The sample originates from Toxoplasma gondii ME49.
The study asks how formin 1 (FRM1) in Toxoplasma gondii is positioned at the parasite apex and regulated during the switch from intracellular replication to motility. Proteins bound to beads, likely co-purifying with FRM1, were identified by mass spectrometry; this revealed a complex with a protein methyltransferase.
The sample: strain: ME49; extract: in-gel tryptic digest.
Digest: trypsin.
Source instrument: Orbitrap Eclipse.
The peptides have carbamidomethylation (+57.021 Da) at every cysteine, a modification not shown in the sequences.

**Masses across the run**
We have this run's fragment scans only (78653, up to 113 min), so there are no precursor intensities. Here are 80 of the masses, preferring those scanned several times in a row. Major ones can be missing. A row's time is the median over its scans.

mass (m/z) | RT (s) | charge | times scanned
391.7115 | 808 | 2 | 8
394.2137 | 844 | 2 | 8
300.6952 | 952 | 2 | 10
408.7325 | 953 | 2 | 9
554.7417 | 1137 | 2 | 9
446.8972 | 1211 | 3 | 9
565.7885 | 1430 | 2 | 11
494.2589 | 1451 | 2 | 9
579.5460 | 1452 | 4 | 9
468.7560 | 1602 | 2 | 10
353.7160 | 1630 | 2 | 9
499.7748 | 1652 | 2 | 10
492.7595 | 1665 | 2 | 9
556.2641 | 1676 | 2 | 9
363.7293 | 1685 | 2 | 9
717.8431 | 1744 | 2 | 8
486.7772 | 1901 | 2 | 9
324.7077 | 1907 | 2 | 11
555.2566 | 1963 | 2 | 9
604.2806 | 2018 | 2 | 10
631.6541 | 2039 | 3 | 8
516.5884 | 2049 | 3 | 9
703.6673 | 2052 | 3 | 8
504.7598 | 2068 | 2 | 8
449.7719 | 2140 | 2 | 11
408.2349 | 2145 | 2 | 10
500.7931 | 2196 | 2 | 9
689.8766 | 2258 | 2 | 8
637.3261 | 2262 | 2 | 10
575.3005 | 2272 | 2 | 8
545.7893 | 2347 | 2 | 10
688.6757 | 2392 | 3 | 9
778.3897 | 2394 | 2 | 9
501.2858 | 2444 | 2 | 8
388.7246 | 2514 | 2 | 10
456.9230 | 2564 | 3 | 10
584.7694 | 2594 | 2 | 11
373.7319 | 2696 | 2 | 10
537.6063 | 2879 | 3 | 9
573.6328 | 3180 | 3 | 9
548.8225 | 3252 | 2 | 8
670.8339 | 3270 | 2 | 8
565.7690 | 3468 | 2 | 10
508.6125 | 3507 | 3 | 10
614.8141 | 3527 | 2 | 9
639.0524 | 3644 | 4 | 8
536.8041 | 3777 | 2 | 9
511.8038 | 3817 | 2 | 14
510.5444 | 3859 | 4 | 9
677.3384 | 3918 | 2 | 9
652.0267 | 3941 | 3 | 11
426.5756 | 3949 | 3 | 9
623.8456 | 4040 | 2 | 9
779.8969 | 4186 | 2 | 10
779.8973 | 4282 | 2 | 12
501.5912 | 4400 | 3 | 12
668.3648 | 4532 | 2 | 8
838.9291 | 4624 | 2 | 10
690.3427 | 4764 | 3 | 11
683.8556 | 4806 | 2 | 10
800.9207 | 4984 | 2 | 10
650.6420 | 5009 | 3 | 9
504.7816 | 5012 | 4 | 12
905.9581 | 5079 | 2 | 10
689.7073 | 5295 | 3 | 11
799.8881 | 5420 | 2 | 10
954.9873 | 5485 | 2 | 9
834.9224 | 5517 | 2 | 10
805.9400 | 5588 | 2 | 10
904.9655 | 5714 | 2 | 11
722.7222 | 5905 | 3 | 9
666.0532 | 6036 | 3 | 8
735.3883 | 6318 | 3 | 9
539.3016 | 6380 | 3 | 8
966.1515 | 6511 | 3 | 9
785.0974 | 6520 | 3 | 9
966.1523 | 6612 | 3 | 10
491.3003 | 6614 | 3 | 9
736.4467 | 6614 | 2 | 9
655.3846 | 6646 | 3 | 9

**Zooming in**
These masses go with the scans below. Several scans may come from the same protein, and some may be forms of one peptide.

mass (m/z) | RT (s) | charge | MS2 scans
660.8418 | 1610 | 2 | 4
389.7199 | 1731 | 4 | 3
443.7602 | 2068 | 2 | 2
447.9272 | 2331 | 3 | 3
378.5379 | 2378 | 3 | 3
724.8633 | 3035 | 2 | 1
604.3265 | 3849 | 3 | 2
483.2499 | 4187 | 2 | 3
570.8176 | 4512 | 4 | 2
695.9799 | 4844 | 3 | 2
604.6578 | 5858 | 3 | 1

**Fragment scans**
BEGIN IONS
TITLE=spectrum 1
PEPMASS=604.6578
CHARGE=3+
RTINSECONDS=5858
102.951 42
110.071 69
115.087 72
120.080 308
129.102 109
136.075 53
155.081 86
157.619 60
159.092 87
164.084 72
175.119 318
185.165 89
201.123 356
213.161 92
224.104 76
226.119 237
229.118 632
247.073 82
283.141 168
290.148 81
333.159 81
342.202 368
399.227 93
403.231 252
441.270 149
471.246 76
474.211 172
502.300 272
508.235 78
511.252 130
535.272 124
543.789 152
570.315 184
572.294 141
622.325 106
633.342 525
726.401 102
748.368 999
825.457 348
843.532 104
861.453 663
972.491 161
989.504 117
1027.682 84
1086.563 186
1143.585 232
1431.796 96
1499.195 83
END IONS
Explained peaks: 175.12 y(1) +R, 290.15 y(2) +D, 403.23 y(3) +L, 502.30 y(4) +V, 633.34 y(5) +M, 748.37 y(6) +D, 861.45 y(7) +I, 989.50 y(8) +Q, 1086.56 y(9) +P, 543.79 y(9)++, 1143.59 y(10) +G, 572.29 y(10)++, 229.12 b(2) +VE, 342.20 b(3) +L, 441.27 b(4) +V, 570.32 b(5) +E, 726.40 b(7) +VG, 972.49 y(8)-NH3, 535.27 y(9)-NH3++, 201.12 a(2), 155.08 int. GP, 185.17 int. LV-CO, 213.16 int. LV, 226.12 int. PQ, 247.07 int. DM, 283.14 int. GPQ, 471.25 int. ELVE
Possible identities:
* VELVEVGPQIDMVLDR: 0.99

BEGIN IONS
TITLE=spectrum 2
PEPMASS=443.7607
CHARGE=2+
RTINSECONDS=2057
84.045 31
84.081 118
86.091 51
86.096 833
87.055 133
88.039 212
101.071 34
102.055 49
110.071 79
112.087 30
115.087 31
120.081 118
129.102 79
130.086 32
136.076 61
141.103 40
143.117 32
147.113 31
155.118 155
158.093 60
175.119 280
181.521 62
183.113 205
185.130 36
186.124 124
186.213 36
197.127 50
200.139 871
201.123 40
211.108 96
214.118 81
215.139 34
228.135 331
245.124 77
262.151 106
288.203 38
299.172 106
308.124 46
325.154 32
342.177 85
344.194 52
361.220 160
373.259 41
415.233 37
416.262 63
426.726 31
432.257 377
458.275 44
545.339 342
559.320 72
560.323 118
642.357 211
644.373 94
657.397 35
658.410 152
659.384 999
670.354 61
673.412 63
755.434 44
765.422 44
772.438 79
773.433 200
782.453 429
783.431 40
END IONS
Explained peaks: 175.12 y(1) +R, 262.15 y(2) +S, 361.22 y(3) +V, 432.26 y(4) +A, 545.34 y(5) +L, 659.38 y(6) +N, 228.14 b(2) +NL, 342.18 b(3) +N, 158.09 y(1)-NH3, 245.12 y(2)-NH3, 344.19 y(3)-NH3, 415.23 y(4)-NH3, 642.36 y(6)-NH3, 755.43 y(7)-NH3, 211.11 b(2)-NH3, 325.15 b(3)-NH3, 87.06 a(1), 200.14 a(2), 185.13 int. LA, 299.17 int. NLA, 86.10 L/I immonium, 112.09 R-NH3 immonium
Possible identities:
* NLNLAVSR: 0.99

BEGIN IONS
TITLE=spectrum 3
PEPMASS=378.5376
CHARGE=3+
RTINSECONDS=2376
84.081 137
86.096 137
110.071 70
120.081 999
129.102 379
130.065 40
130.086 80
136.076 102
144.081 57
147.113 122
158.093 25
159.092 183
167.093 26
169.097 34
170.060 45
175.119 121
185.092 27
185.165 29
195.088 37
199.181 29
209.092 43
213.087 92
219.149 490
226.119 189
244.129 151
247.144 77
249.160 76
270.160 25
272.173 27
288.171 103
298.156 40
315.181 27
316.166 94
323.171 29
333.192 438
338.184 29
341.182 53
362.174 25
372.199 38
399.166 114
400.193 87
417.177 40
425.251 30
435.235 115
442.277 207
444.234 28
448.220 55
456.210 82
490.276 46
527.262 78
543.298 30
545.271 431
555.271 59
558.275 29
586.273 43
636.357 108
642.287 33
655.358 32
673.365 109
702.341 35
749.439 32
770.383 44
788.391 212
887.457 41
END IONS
Explained peaks: 147.11 y(1) +K, 333.19 y(2) +W, 448.22 y(3) +D, 545.27 y(4) +P, 673.37 y(5) +K, 788.39 y(6) +D, 887.46 y(7) +V, 444.23 y(7)++, 247.14 b(2) +VF, 129.10 y(1)-H2O, 130.09 y(1)-NH3, 315.18 y(2)-H2O, 316.17 y(2)-NH3, 527.26 y(4)-H2O, 655.36 y(5)-H2O, 770.38 y(6)-H2O, 219.15 a(2), 185.09 int. PD-CO, 213.09 int. PD, 244.13 int. DK, 341.18 int. DKP, 399.17 int. PDW, 456.21 int. DKPD, 84.08 K-NH3 immonium, 120.08 F immonium, 159.09 W immonium
Possible identities:
* VFVDKPDWK: 0.99

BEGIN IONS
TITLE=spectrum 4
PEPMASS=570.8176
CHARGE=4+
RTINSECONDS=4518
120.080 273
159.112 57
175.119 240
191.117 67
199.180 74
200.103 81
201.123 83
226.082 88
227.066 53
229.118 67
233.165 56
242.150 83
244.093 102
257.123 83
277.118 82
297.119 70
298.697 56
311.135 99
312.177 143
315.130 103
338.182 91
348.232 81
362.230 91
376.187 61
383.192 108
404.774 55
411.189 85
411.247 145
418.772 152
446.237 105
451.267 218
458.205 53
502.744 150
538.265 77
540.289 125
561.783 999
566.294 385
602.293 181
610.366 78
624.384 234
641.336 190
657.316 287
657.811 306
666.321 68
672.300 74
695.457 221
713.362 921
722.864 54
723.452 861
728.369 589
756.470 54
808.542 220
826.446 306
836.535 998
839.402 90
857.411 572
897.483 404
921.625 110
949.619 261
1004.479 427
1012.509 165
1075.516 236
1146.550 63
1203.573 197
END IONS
Explained peaks: 175.12 y(1) +R, 312.18 y(2) +H, 411.25 y(3) +V, 540.29 y(4) +E, 641.34 y(5) +T, 728.37 y(6) +S, 857.41 y(7) +E, 1004.48 y(8) +F, 502.74 y(8)++, 1075.52 y(9) +A, 538.27 y(9)++, 1146.55 y(10) +A, 1203.57 y(11) +G, 602.29 y(11)++, 666.32 y(12)++ +Q, 722.86 y(13)++ +L, 624.38 b(6), 723.45 b(7) +V, 362.23 b(7)++, 836.54 b(8) +L, 418.77 b(8)++, 949.62 b(9) +L, 839.40 y(7)-H2O, 657.32 y(12)-H2O++, 657.81 y(12)-NH3++, 695.46 a(7), 808.54 a(8), 921.63 a(9), 200.10 int. GAA, 201.12 int. EV-CO, 229.12 int. EV, 242.15 int. LQ, 257.12 int. QGA, 277.12 int. FE, 120.08 F immonium
Possible identities:
* LGSRPLVLLQGAAFESTEVHR: 0.99

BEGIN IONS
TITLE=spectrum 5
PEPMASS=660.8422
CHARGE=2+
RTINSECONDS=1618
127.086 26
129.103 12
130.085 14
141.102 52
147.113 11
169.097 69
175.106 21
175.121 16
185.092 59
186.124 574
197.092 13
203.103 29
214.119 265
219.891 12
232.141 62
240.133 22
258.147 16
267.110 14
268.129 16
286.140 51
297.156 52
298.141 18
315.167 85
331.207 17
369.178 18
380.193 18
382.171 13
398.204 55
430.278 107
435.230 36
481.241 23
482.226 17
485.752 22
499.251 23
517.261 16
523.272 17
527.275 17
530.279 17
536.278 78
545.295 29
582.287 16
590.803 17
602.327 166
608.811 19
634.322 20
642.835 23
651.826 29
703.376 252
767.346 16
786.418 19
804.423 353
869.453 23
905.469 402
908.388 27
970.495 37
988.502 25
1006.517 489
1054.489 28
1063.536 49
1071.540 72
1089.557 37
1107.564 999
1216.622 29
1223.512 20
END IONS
Explained peaks: 175.12 y(1) +R, 232.14 y(2) +G, 331.21 y(3) +V, 430.28 y(4) +V, 602.33 y(6) +GD, 703.38 y(7) +T, 804.42 y(8) +T, 905.47 y(9) +T, 1006.52 y(10) +T, 1107.56 y(11) +T, 214.12 b(2) +NV, 315.17 b(3) +T, 517.26 b(5) +TT, 786.42 y(8)-H2O, 988.50 y(10)-H2O, 197.09 b(2)-NH3, 297.16 b(3)-H2O, 298.14 b(3)-NH3, 398.20 b(4)-H2O, 499.25 b(5)-H2O, 1071.54 b(11)-H2O, 186.12 a(2), 185.09 int. TT-H2O, 203.10 int. TT
Possible identities:
* NVTTTTTGDVVGR: 0.99

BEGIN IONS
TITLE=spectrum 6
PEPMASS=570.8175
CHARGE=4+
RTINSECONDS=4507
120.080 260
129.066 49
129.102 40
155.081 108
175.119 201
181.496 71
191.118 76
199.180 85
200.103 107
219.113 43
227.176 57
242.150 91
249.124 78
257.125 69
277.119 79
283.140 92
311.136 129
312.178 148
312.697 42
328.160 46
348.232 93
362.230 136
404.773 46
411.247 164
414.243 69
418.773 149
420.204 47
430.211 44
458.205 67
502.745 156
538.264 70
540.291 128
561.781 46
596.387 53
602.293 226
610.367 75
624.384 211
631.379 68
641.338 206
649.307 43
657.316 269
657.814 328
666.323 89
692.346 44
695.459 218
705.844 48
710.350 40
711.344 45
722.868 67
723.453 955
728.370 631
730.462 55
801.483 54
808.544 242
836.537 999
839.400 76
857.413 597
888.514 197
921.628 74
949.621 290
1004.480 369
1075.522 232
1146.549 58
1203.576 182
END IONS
The same precursor as scan 4 and at about the same time. Recurring here: that scan's y(8)++, y(9), y(9)++, y(10), y(11), y(11)++, y(12)++ and y(13)++.
Explained peaks: 175.12 y(1) +R, 312.18 y(2) +H, 411.25 y(3) +V, 540.29 y(4) +E, 641.34 y(5) +T, 728.37 y(6) +S, 857.41 y(7) +E, 1004.48 y(8) +F, 502.75 y(8)++, 1075.52 y(9) +A, 538.26 y(9)++, 1146.55 y(10) +A, 1203.58 y(11) +G, 602.29 y(11)++, 666.32 y(12)++ +Q, 722.87 y(13)++ +L, 414.24 b(4), 624.38 b(6) +PL, 312.70 b(6)++, 723.45 b(7) +V, 362.23 b(7)++, 836.54 b(8) +L, 418.77 b(8)++, 949.62 b(9) +L, 711.34 y(6)-NH3, 839.40 y(7)-H2O, 420.20 y(7)-H2O++, 657.32 y(12)-H2O++, 657.81 y(12)-NH3++, 596.39 a(6), 695.46 a(7), 808.54 a(8), 921.63 a(9), 129.07 int. GA, 191.12 int. AF-CO, 199.18 int. LL-CO, 200.10 int. GAA, 219.11 int. AF, 227.18 int. LL, 242.15 int. LQ, 249.12 int. FE-CO, 257.13 int. QGA, 277.12 int. FE, 328.16 int. QGAA, 120.08 F immonium
Possible identities:
* LGSRPLVLLQGAAFESTEVHR: 0.99

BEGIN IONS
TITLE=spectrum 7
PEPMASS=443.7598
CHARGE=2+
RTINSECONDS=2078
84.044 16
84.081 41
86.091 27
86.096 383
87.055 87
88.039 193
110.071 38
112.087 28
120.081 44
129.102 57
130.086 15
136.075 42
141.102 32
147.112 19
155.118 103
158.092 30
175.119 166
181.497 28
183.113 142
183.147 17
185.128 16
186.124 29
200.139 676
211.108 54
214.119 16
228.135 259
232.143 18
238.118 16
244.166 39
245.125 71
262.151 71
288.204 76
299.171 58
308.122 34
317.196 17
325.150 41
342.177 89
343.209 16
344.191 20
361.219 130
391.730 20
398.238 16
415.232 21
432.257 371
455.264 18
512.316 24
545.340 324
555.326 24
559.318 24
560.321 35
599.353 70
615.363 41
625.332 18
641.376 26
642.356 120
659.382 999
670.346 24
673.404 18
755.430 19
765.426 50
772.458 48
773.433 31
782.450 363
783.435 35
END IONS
Same precursor as scan 2 and at about the same time. Recurring here: scan 2's b(2), b(3), y(1), y(2), y(3), y(4), y(5) and y(6).
Explained peaks: 175.12 y(1) +R, 262.15 y(2) +S, 361.22 y(3) +V, 432.26 y(4) +A, 545.34 y(5) +L, 659.38 y(6) +N, 228.14 b(2) +NL, 342.18 b(3) +N, 455.26 b(4) +L, 158.09 y(1)-NH3, 245.13 y(2)-NH3, 343.21 y(3)-H2O, 344.19 y(3)-NH3, 415.23 y(4)-NH3, 641.38 y(6)-H2O, 642.36 y(6)-NH3, 211.11 b(2)-NH3, 325.15 b(3)-NH3, 87.06 a(1), 200.14 a(2), 185.13 int. LA, 299.17 int. NLA, 398.24 int. NLAV, 86.10 L/I immonium, 112.09 R-NH3 immonium
Possible identities:
* NLNLAVSR: 0.99

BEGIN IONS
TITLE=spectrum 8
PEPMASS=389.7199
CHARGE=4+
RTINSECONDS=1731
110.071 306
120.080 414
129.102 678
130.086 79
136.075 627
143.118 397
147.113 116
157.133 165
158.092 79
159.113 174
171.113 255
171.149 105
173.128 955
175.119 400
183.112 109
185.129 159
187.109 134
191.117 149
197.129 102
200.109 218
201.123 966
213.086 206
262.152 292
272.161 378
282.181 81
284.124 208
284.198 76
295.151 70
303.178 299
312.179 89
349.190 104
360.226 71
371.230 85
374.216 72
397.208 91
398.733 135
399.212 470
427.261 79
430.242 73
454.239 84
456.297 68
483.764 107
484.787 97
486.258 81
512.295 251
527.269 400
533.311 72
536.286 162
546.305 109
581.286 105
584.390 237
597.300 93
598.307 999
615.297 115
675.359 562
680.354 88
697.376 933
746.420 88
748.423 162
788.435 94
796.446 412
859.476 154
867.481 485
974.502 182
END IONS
Explained peaks: 175.12 y(1) +R, 262.15 y(2) +S, 399.21 y(3) +H, 200.11 y(3)++, 512.30 y(4) +L, 675.36 y(5) +Y, 788.44 y(6) +I, 859.48 y(7) +A, 430.24 y(7)++, 974.50 y(8) +D, 536.29 y(9)++ +P, 697.38 b(6), 158.09 y(1)-NH3, 527.27 y(9)-H2O++, 680.35 b(6)-NH3, 201.12 a(2), 157.13 int. AI-CO, 185.13 int. AI, 213.09 int. PD, 284.12 int. PDA, 397.21 int. PDAI, 110.07 H immonium, 136.08 Y immonium
Possible identities:
* DLKKPDAIYLHSR: 0.99

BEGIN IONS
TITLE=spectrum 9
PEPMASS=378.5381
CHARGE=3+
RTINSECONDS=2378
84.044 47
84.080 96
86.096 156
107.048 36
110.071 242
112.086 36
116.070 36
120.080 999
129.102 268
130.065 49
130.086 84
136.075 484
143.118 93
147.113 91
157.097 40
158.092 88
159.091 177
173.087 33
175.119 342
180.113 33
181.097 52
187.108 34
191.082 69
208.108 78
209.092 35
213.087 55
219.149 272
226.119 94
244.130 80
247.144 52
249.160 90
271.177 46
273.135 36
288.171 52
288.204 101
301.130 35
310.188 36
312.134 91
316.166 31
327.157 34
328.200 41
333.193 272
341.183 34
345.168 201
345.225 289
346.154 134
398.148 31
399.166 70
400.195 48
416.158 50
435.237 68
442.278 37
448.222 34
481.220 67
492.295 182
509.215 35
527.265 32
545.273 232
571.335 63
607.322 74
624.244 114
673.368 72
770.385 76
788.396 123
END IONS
Same precursor as scan 3 and at about the same time. Recurring here: that scan's b(2), y(1), y(2), y(3), y(4), y(5) and y(6).
Explained peaks: 147.11 y(1) +K, 333.19 y(2) +W, 448.22 y(3) +D, 545.27 y(4) +P, 673.37 y(5) +K, 788.40 y(6) +D, 247.14 b(2) +VF, 129.10 y(1)-H2O, 130.09 y(1)-NH3, 316.17 y(2)-NH3, 527.27 y(4)-H2O, 770.39 y(6)-H2O, 328.20 b(3)-H2O, 219.15 a(2), 341.18 int. DKP, 399.17 int. PDW, 84.08 K-NH3 immonium, 120.08 F immonium, 159.09 W immonium
Possible identities:
* VFVDKPDWK: 0.99

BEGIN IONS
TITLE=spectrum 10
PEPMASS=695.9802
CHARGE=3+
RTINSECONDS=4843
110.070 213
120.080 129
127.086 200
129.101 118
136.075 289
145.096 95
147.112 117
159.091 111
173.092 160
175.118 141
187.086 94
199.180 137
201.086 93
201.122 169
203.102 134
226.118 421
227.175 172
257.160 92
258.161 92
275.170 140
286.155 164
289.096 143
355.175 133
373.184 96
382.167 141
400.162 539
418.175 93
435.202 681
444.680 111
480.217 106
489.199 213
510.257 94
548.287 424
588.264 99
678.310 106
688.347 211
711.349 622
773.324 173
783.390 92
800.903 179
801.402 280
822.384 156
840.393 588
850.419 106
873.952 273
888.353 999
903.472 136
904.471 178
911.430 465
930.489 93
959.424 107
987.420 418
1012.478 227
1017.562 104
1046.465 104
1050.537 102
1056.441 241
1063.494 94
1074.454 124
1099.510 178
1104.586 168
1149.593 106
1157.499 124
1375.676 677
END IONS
Explained peaks: 147.11 y(1) +K, 275.17 y(2) +Q, 435.20 y(3) +C, 548.29 y(4) +L, 711.35 y(5) +Y, 840.39 y(6) +E, 911.43 y(7) +A, 1012.48 y(8) +T, 1099.51 y(9) +S, 400.16 b(3) +DFH, 773.32 b(6) +PFE, 888.35 b(7) +D, 444.68 b(7)++, 987.42 b(8) +V, 1074.45 b(9) +S, 129.10 y(1)-H2O, 257.16 y(2)-H2O, 418.18 y(3)-NH3, 822.38 y(6)-H2O, 1056.44 b(9)-H2O, 1157.50 b(10)-H2O, 959.42 a(8), 1046.47 a(9), 145.10 int. TA-CO, 173.09 int. TA, 201.09 int. AE, 289.10 int. CQ, 489.20 int. PFED, 588.26 int. PFEDV, 110.07 H immonium, 120.08 F immonium, 136.08 Y immonium
Possible identities:
* DFHPFEDVSTAEYLCQK: 0.99

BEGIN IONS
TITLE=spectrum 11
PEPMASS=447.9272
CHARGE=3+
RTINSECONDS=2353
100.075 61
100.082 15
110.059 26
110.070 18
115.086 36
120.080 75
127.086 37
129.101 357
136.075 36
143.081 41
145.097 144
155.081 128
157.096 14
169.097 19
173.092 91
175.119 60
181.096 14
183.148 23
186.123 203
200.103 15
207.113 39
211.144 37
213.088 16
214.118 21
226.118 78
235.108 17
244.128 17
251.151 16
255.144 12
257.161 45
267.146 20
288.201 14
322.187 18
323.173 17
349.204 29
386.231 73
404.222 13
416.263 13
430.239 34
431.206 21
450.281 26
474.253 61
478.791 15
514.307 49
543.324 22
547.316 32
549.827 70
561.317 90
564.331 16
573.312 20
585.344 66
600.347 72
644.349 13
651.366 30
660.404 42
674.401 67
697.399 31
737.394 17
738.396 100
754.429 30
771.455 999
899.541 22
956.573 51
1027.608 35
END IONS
Explained peaks: 175.12 y(1) +R, 288.20 y(2) +L, 561.32 y(4) +IC, 674.40 y(5) +L, 771.46 y(6) +P, 386.23 y(6)++, 899.54 y(7) +K, 450.28 y(7)++, 956.57 y(8) +G, 478.79 y(8)++, 1027.61 y(9) +A, 514.31 y(9)++, 549.83 y(10)++ +A, 585.34 y(11)++ +A, 173.09 b(2) +AT, 244.13 b(3) +A, 431.21 y(3)-NH3, 754.43 y(6)-NH3, 155.08 b(2)-H2O, 226.12 b(3)-H2O, 145.10 a(2), 115.09 int. AA-CO, 143.08 int. AA, 183.15 int. PL-CO, 186.12 int. GK, 200.10 int. AAG, 211.14 int. PL, 214.12 int. AAA, 257.16 int. AGK
Possible identities:
* ATAAAGKPLICLR: 0.99

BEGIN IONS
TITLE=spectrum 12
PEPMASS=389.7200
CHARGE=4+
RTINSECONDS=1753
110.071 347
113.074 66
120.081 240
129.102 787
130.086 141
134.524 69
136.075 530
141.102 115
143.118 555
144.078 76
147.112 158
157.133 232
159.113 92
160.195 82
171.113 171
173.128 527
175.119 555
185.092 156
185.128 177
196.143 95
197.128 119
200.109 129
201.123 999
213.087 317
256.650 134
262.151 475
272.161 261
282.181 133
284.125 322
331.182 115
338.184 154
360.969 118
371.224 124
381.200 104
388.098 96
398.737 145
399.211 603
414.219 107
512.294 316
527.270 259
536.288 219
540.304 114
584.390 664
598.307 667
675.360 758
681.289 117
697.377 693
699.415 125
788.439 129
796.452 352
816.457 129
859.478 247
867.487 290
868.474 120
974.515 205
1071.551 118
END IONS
Same precursor as scan 8 and at about the same time. Shared peaks include scan 8's y(3), y(3)++, y(4), y(5), y(6), y(7), y(8) and y(9)++.
Explained peaks: 175.12 y(1) +R, 262.15 y(2) +S, 399.21 y(3) +H, 200.11 y(3)++, 512.29 y(4) +L, 256.65 y(4)++, 675.36 y(5) +Y, 338.18 y(5)++, 788.44 y(6) +I, 859.48 y(7) +A, 974.52 y(8) +D, 1071.55 y(9) +P, 536.29 y(9)++, 697.38 b(6), 381.20 y(3)-H2O, 527.27 y(9)-H2O++, 201.12 a(2), 157.13 int. AI-CO, 185.09 int. PD-CO, 185.13 int. AI, 213.09 int. PD, 284.13 int. PDA, 110.07 H immonium, 136.08 Y immonium
Possible identities:
* DLKKPDAIYLHSR: 0.99

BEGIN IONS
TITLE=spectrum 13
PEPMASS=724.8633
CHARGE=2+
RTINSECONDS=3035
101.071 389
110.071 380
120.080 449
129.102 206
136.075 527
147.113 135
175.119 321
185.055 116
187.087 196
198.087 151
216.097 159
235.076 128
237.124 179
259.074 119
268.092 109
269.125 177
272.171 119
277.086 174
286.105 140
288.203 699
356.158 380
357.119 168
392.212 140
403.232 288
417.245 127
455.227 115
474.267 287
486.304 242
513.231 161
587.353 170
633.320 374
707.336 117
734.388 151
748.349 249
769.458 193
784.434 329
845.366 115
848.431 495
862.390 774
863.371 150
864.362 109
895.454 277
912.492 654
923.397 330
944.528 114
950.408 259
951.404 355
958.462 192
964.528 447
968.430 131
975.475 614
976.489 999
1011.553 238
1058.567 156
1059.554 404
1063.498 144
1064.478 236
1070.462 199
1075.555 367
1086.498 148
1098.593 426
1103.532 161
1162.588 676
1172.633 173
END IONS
Explained peaks: 175.12 y(1) +R, 288.20 y(2) +L, 403.23 y(3) +D, 474.27 y(4) +A, 587.35 y(5) +L, 734.39 y(6) +M[Oxidation], 848.43 y(7) +N, 976.49 y(8) +Q, 1075.56 y(9) +V, 1162.59 y(10) +S, 784.43 y(7)-CH4SO, 912.49 y(8)-CH4SO, 1011.55 y(9)-CH4SO, 1098.59 y(10)-CH4SO, 269.13 b(3)-H2O, 356.16 b(4)-H2O, 455.23 b(5)-H2O, 101.07 Q immonium
Possible identities:
* ASQSVQNM[Oxidation]LADLR: 0.99

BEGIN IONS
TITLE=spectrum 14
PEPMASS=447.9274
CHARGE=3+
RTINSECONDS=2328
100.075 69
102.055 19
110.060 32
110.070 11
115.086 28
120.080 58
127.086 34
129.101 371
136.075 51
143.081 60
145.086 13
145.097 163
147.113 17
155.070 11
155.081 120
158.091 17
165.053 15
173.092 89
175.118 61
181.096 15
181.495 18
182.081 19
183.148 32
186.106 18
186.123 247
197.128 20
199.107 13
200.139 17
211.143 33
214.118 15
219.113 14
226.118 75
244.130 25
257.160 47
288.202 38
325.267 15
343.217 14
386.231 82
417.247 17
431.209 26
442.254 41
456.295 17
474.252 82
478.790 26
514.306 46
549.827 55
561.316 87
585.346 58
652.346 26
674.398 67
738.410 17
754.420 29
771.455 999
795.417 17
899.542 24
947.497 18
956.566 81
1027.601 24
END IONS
Same precursor as scan 11 and at about the same time. Shared peaks include that scan's y(6)++, y(7), y(8), y(8)++, y(9), y(9)++, y(10)++ and y(11)++.
Explained peaks: 175.12 y(1) +R, 288.20 y(2) +L, 561.32 y(4) +IC, 674.40 y(5) +L, 771.46 y(6) +P, 386.23 y(6)++, 899.54 y(7) +K, 956.57 y(8) +G, 478.79 y(8)++, 1027.60 y(9) +A, 514.31 y(9)++, 549.83 y(10)++ +A, 585.35 y(11)++ +A, 173.09 b(2) +AT, 244.13 b(3) +A, 158.09 y(1)-NH3, 431.21 y(3)-NH3, 754.42 y(6)-NH3, 155.08 b(2)-H2O, 226.12 b(3)-H2O, 145.10 a(2), 442.25 parent-NH3+++, 115.09 int. AA-CO, 143.08 int. AA, 183.15 int. PL-CO, 186.12 int. GK, 211.14 int. PL, 214.12 int. AAA, 257.16 int. AGK
Possible identities:
* ATAAAGKPLICLR: 0.99

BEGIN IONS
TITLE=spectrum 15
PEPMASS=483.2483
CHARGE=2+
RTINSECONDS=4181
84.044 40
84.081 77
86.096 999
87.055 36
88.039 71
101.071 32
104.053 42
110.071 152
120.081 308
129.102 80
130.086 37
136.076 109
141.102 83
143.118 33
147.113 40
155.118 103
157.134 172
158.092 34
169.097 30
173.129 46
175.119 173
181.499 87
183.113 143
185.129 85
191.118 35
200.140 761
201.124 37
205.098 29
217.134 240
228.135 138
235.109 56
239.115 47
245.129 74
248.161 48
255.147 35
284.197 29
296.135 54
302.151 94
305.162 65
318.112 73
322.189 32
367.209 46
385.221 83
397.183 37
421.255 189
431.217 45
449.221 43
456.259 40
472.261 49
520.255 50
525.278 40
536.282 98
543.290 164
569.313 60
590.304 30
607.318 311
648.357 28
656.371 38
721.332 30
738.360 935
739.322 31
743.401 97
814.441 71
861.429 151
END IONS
Explained peaks: 175.12 y(1) +R, 322.19 y(2) +F, 421.26 y(3) +V, 536.28 y(4) +D, 607.32 y(5) +A, 738.36 y(6) +M, 228.14 b(2) +NI, 158.09 y(1)-NH3, 305.16 y(2)-NH3, 721.33 y(6)-NH3, 87.06 a(1), 200.14 a(2), 318.11 int. MAD, 86.10 L/I immonium, 88.04 D immonium, 104.05 M immonium, 120.08 F immonium
Possible identities:
* NIMADVFR: 0.99
Probably co-isolated: LAPFGFASLSAHTK (3+), giving 147.11 y(1), 185.13 b(2), 248.16 y(2), 385.22 y(3), 456.26 y(4), 543.29 y(5), 656.37 y(6), 743.40 y(7), 814.44 y(8)

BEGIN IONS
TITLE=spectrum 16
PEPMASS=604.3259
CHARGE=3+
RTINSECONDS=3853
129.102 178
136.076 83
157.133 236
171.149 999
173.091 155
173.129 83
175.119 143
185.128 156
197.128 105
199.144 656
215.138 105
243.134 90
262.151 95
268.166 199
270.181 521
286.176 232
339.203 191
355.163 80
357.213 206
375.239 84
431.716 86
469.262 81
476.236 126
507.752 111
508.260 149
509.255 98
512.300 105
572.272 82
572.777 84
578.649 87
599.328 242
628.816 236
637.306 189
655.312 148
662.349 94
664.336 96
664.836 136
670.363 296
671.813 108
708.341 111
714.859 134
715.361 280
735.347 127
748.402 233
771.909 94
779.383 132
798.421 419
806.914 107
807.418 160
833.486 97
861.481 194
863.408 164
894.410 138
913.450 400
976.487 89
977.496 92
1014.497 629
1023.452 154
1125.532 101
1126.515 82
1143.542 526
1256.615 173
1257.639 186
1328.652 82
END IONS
Explained peaks: 175.12 y(1) +R, 262.15 y(2) +S, 375.24 y(3) +L, 512.30 y(4) +H, 599.33 y(5) +S, 670.36 y(6) +A, 798.42 y(8) +GA, 913.45 y(9) +D, 1014.50 y(10) +T, 507.75 y(10)++, 1143.54 y(11) +E, 572.27 y(11)++, 1256.62 y(12) +L, 628.82 y(12)++, 664.34 y(13)++ +A, 714.86 y(14)++ +T, 806.91 y(16)++ +AI, 199.14 b(2) +VV, 270.18 b(3) +A, 1125.53 y(11)-H2O, 1126.52 y(11)-NH3, 171.15 a(2), 157.13 int. AI-CO, 173.09 int. TA, 185.13 int. AI, 197.13 int. IT-H2O, 215.14 int. IT, 243.13 int. LE, 268.17 int. AIT-H2O, 286.18 int. AIT, 357.21 int. AITA, 572.78 y(11)++ isotope, 664.84 y(13)++ isotope, 807.42 y(16)++ isotope
Possible identities:
* VVAITALETDGAASHLSR: 0.99

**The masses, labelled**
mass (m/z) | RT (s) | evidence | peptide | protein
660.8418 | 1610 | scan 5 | NVTTTTTGDVVGR | Ribosome production factor 2 homolog (A0A125YQE2)
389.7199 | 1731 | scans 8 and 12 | DLKKPDAIYLHSR | Ribosome production factor 2 homolog (A0A125YQE2)
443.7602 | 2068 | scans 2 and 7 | NLNLAVSR | Ribosome production factor 2 homolog (A0A125YQE2)
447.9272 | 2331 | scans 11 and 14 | ATAAAGKPLICLR | Ribosome production factor 2 homolog (A0A125YQE2)
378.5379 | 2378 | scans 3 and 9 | VFVDKPDWK | Ribosome production factor 2 homolog (A0A125YQE2)
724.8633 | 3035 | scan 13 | ASQSVQNM[Oxidation]LADLR | Ribosome production factor 2 homolog (A0A125YQE2)
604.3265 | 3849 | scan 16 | VVAITALETDGAASHLSR | Ribosome production factor 2 homolog (A0A125YQE2)
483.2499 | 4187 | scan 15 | NIMADVFR | Ribosome production factor 2 homolog (A0A125YQE2)
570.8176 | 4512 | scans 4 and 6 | LGSRPLVLLQGAAFESTEVHR | Ribosome production factor 2 homolog (A0A125YQE2)
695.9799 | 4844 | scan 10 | DFHPFEDVSTAEYLCQK | Ribosome production factor 2 homolog (A0A125YQE2)
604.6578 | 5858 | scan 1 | VELVEVGPQIDMVLDR | Ribosome production factor 2 homolog (A0A125YQE2)

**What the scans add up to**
- Scans 1, 2, 3, 4, 5, 6, 7, 8, 9, 10, 11, 12, 13, 14, 15 and 16: 11 peptides of Ribosome production factor 2 homolog (TGME49_232520, A0A125YQE2). These scans cover residues 6-13, 46-71, 75-91, 145-165, 169-176, 201-218, 262-274, 292-307 and 346-367 of its 401 residues.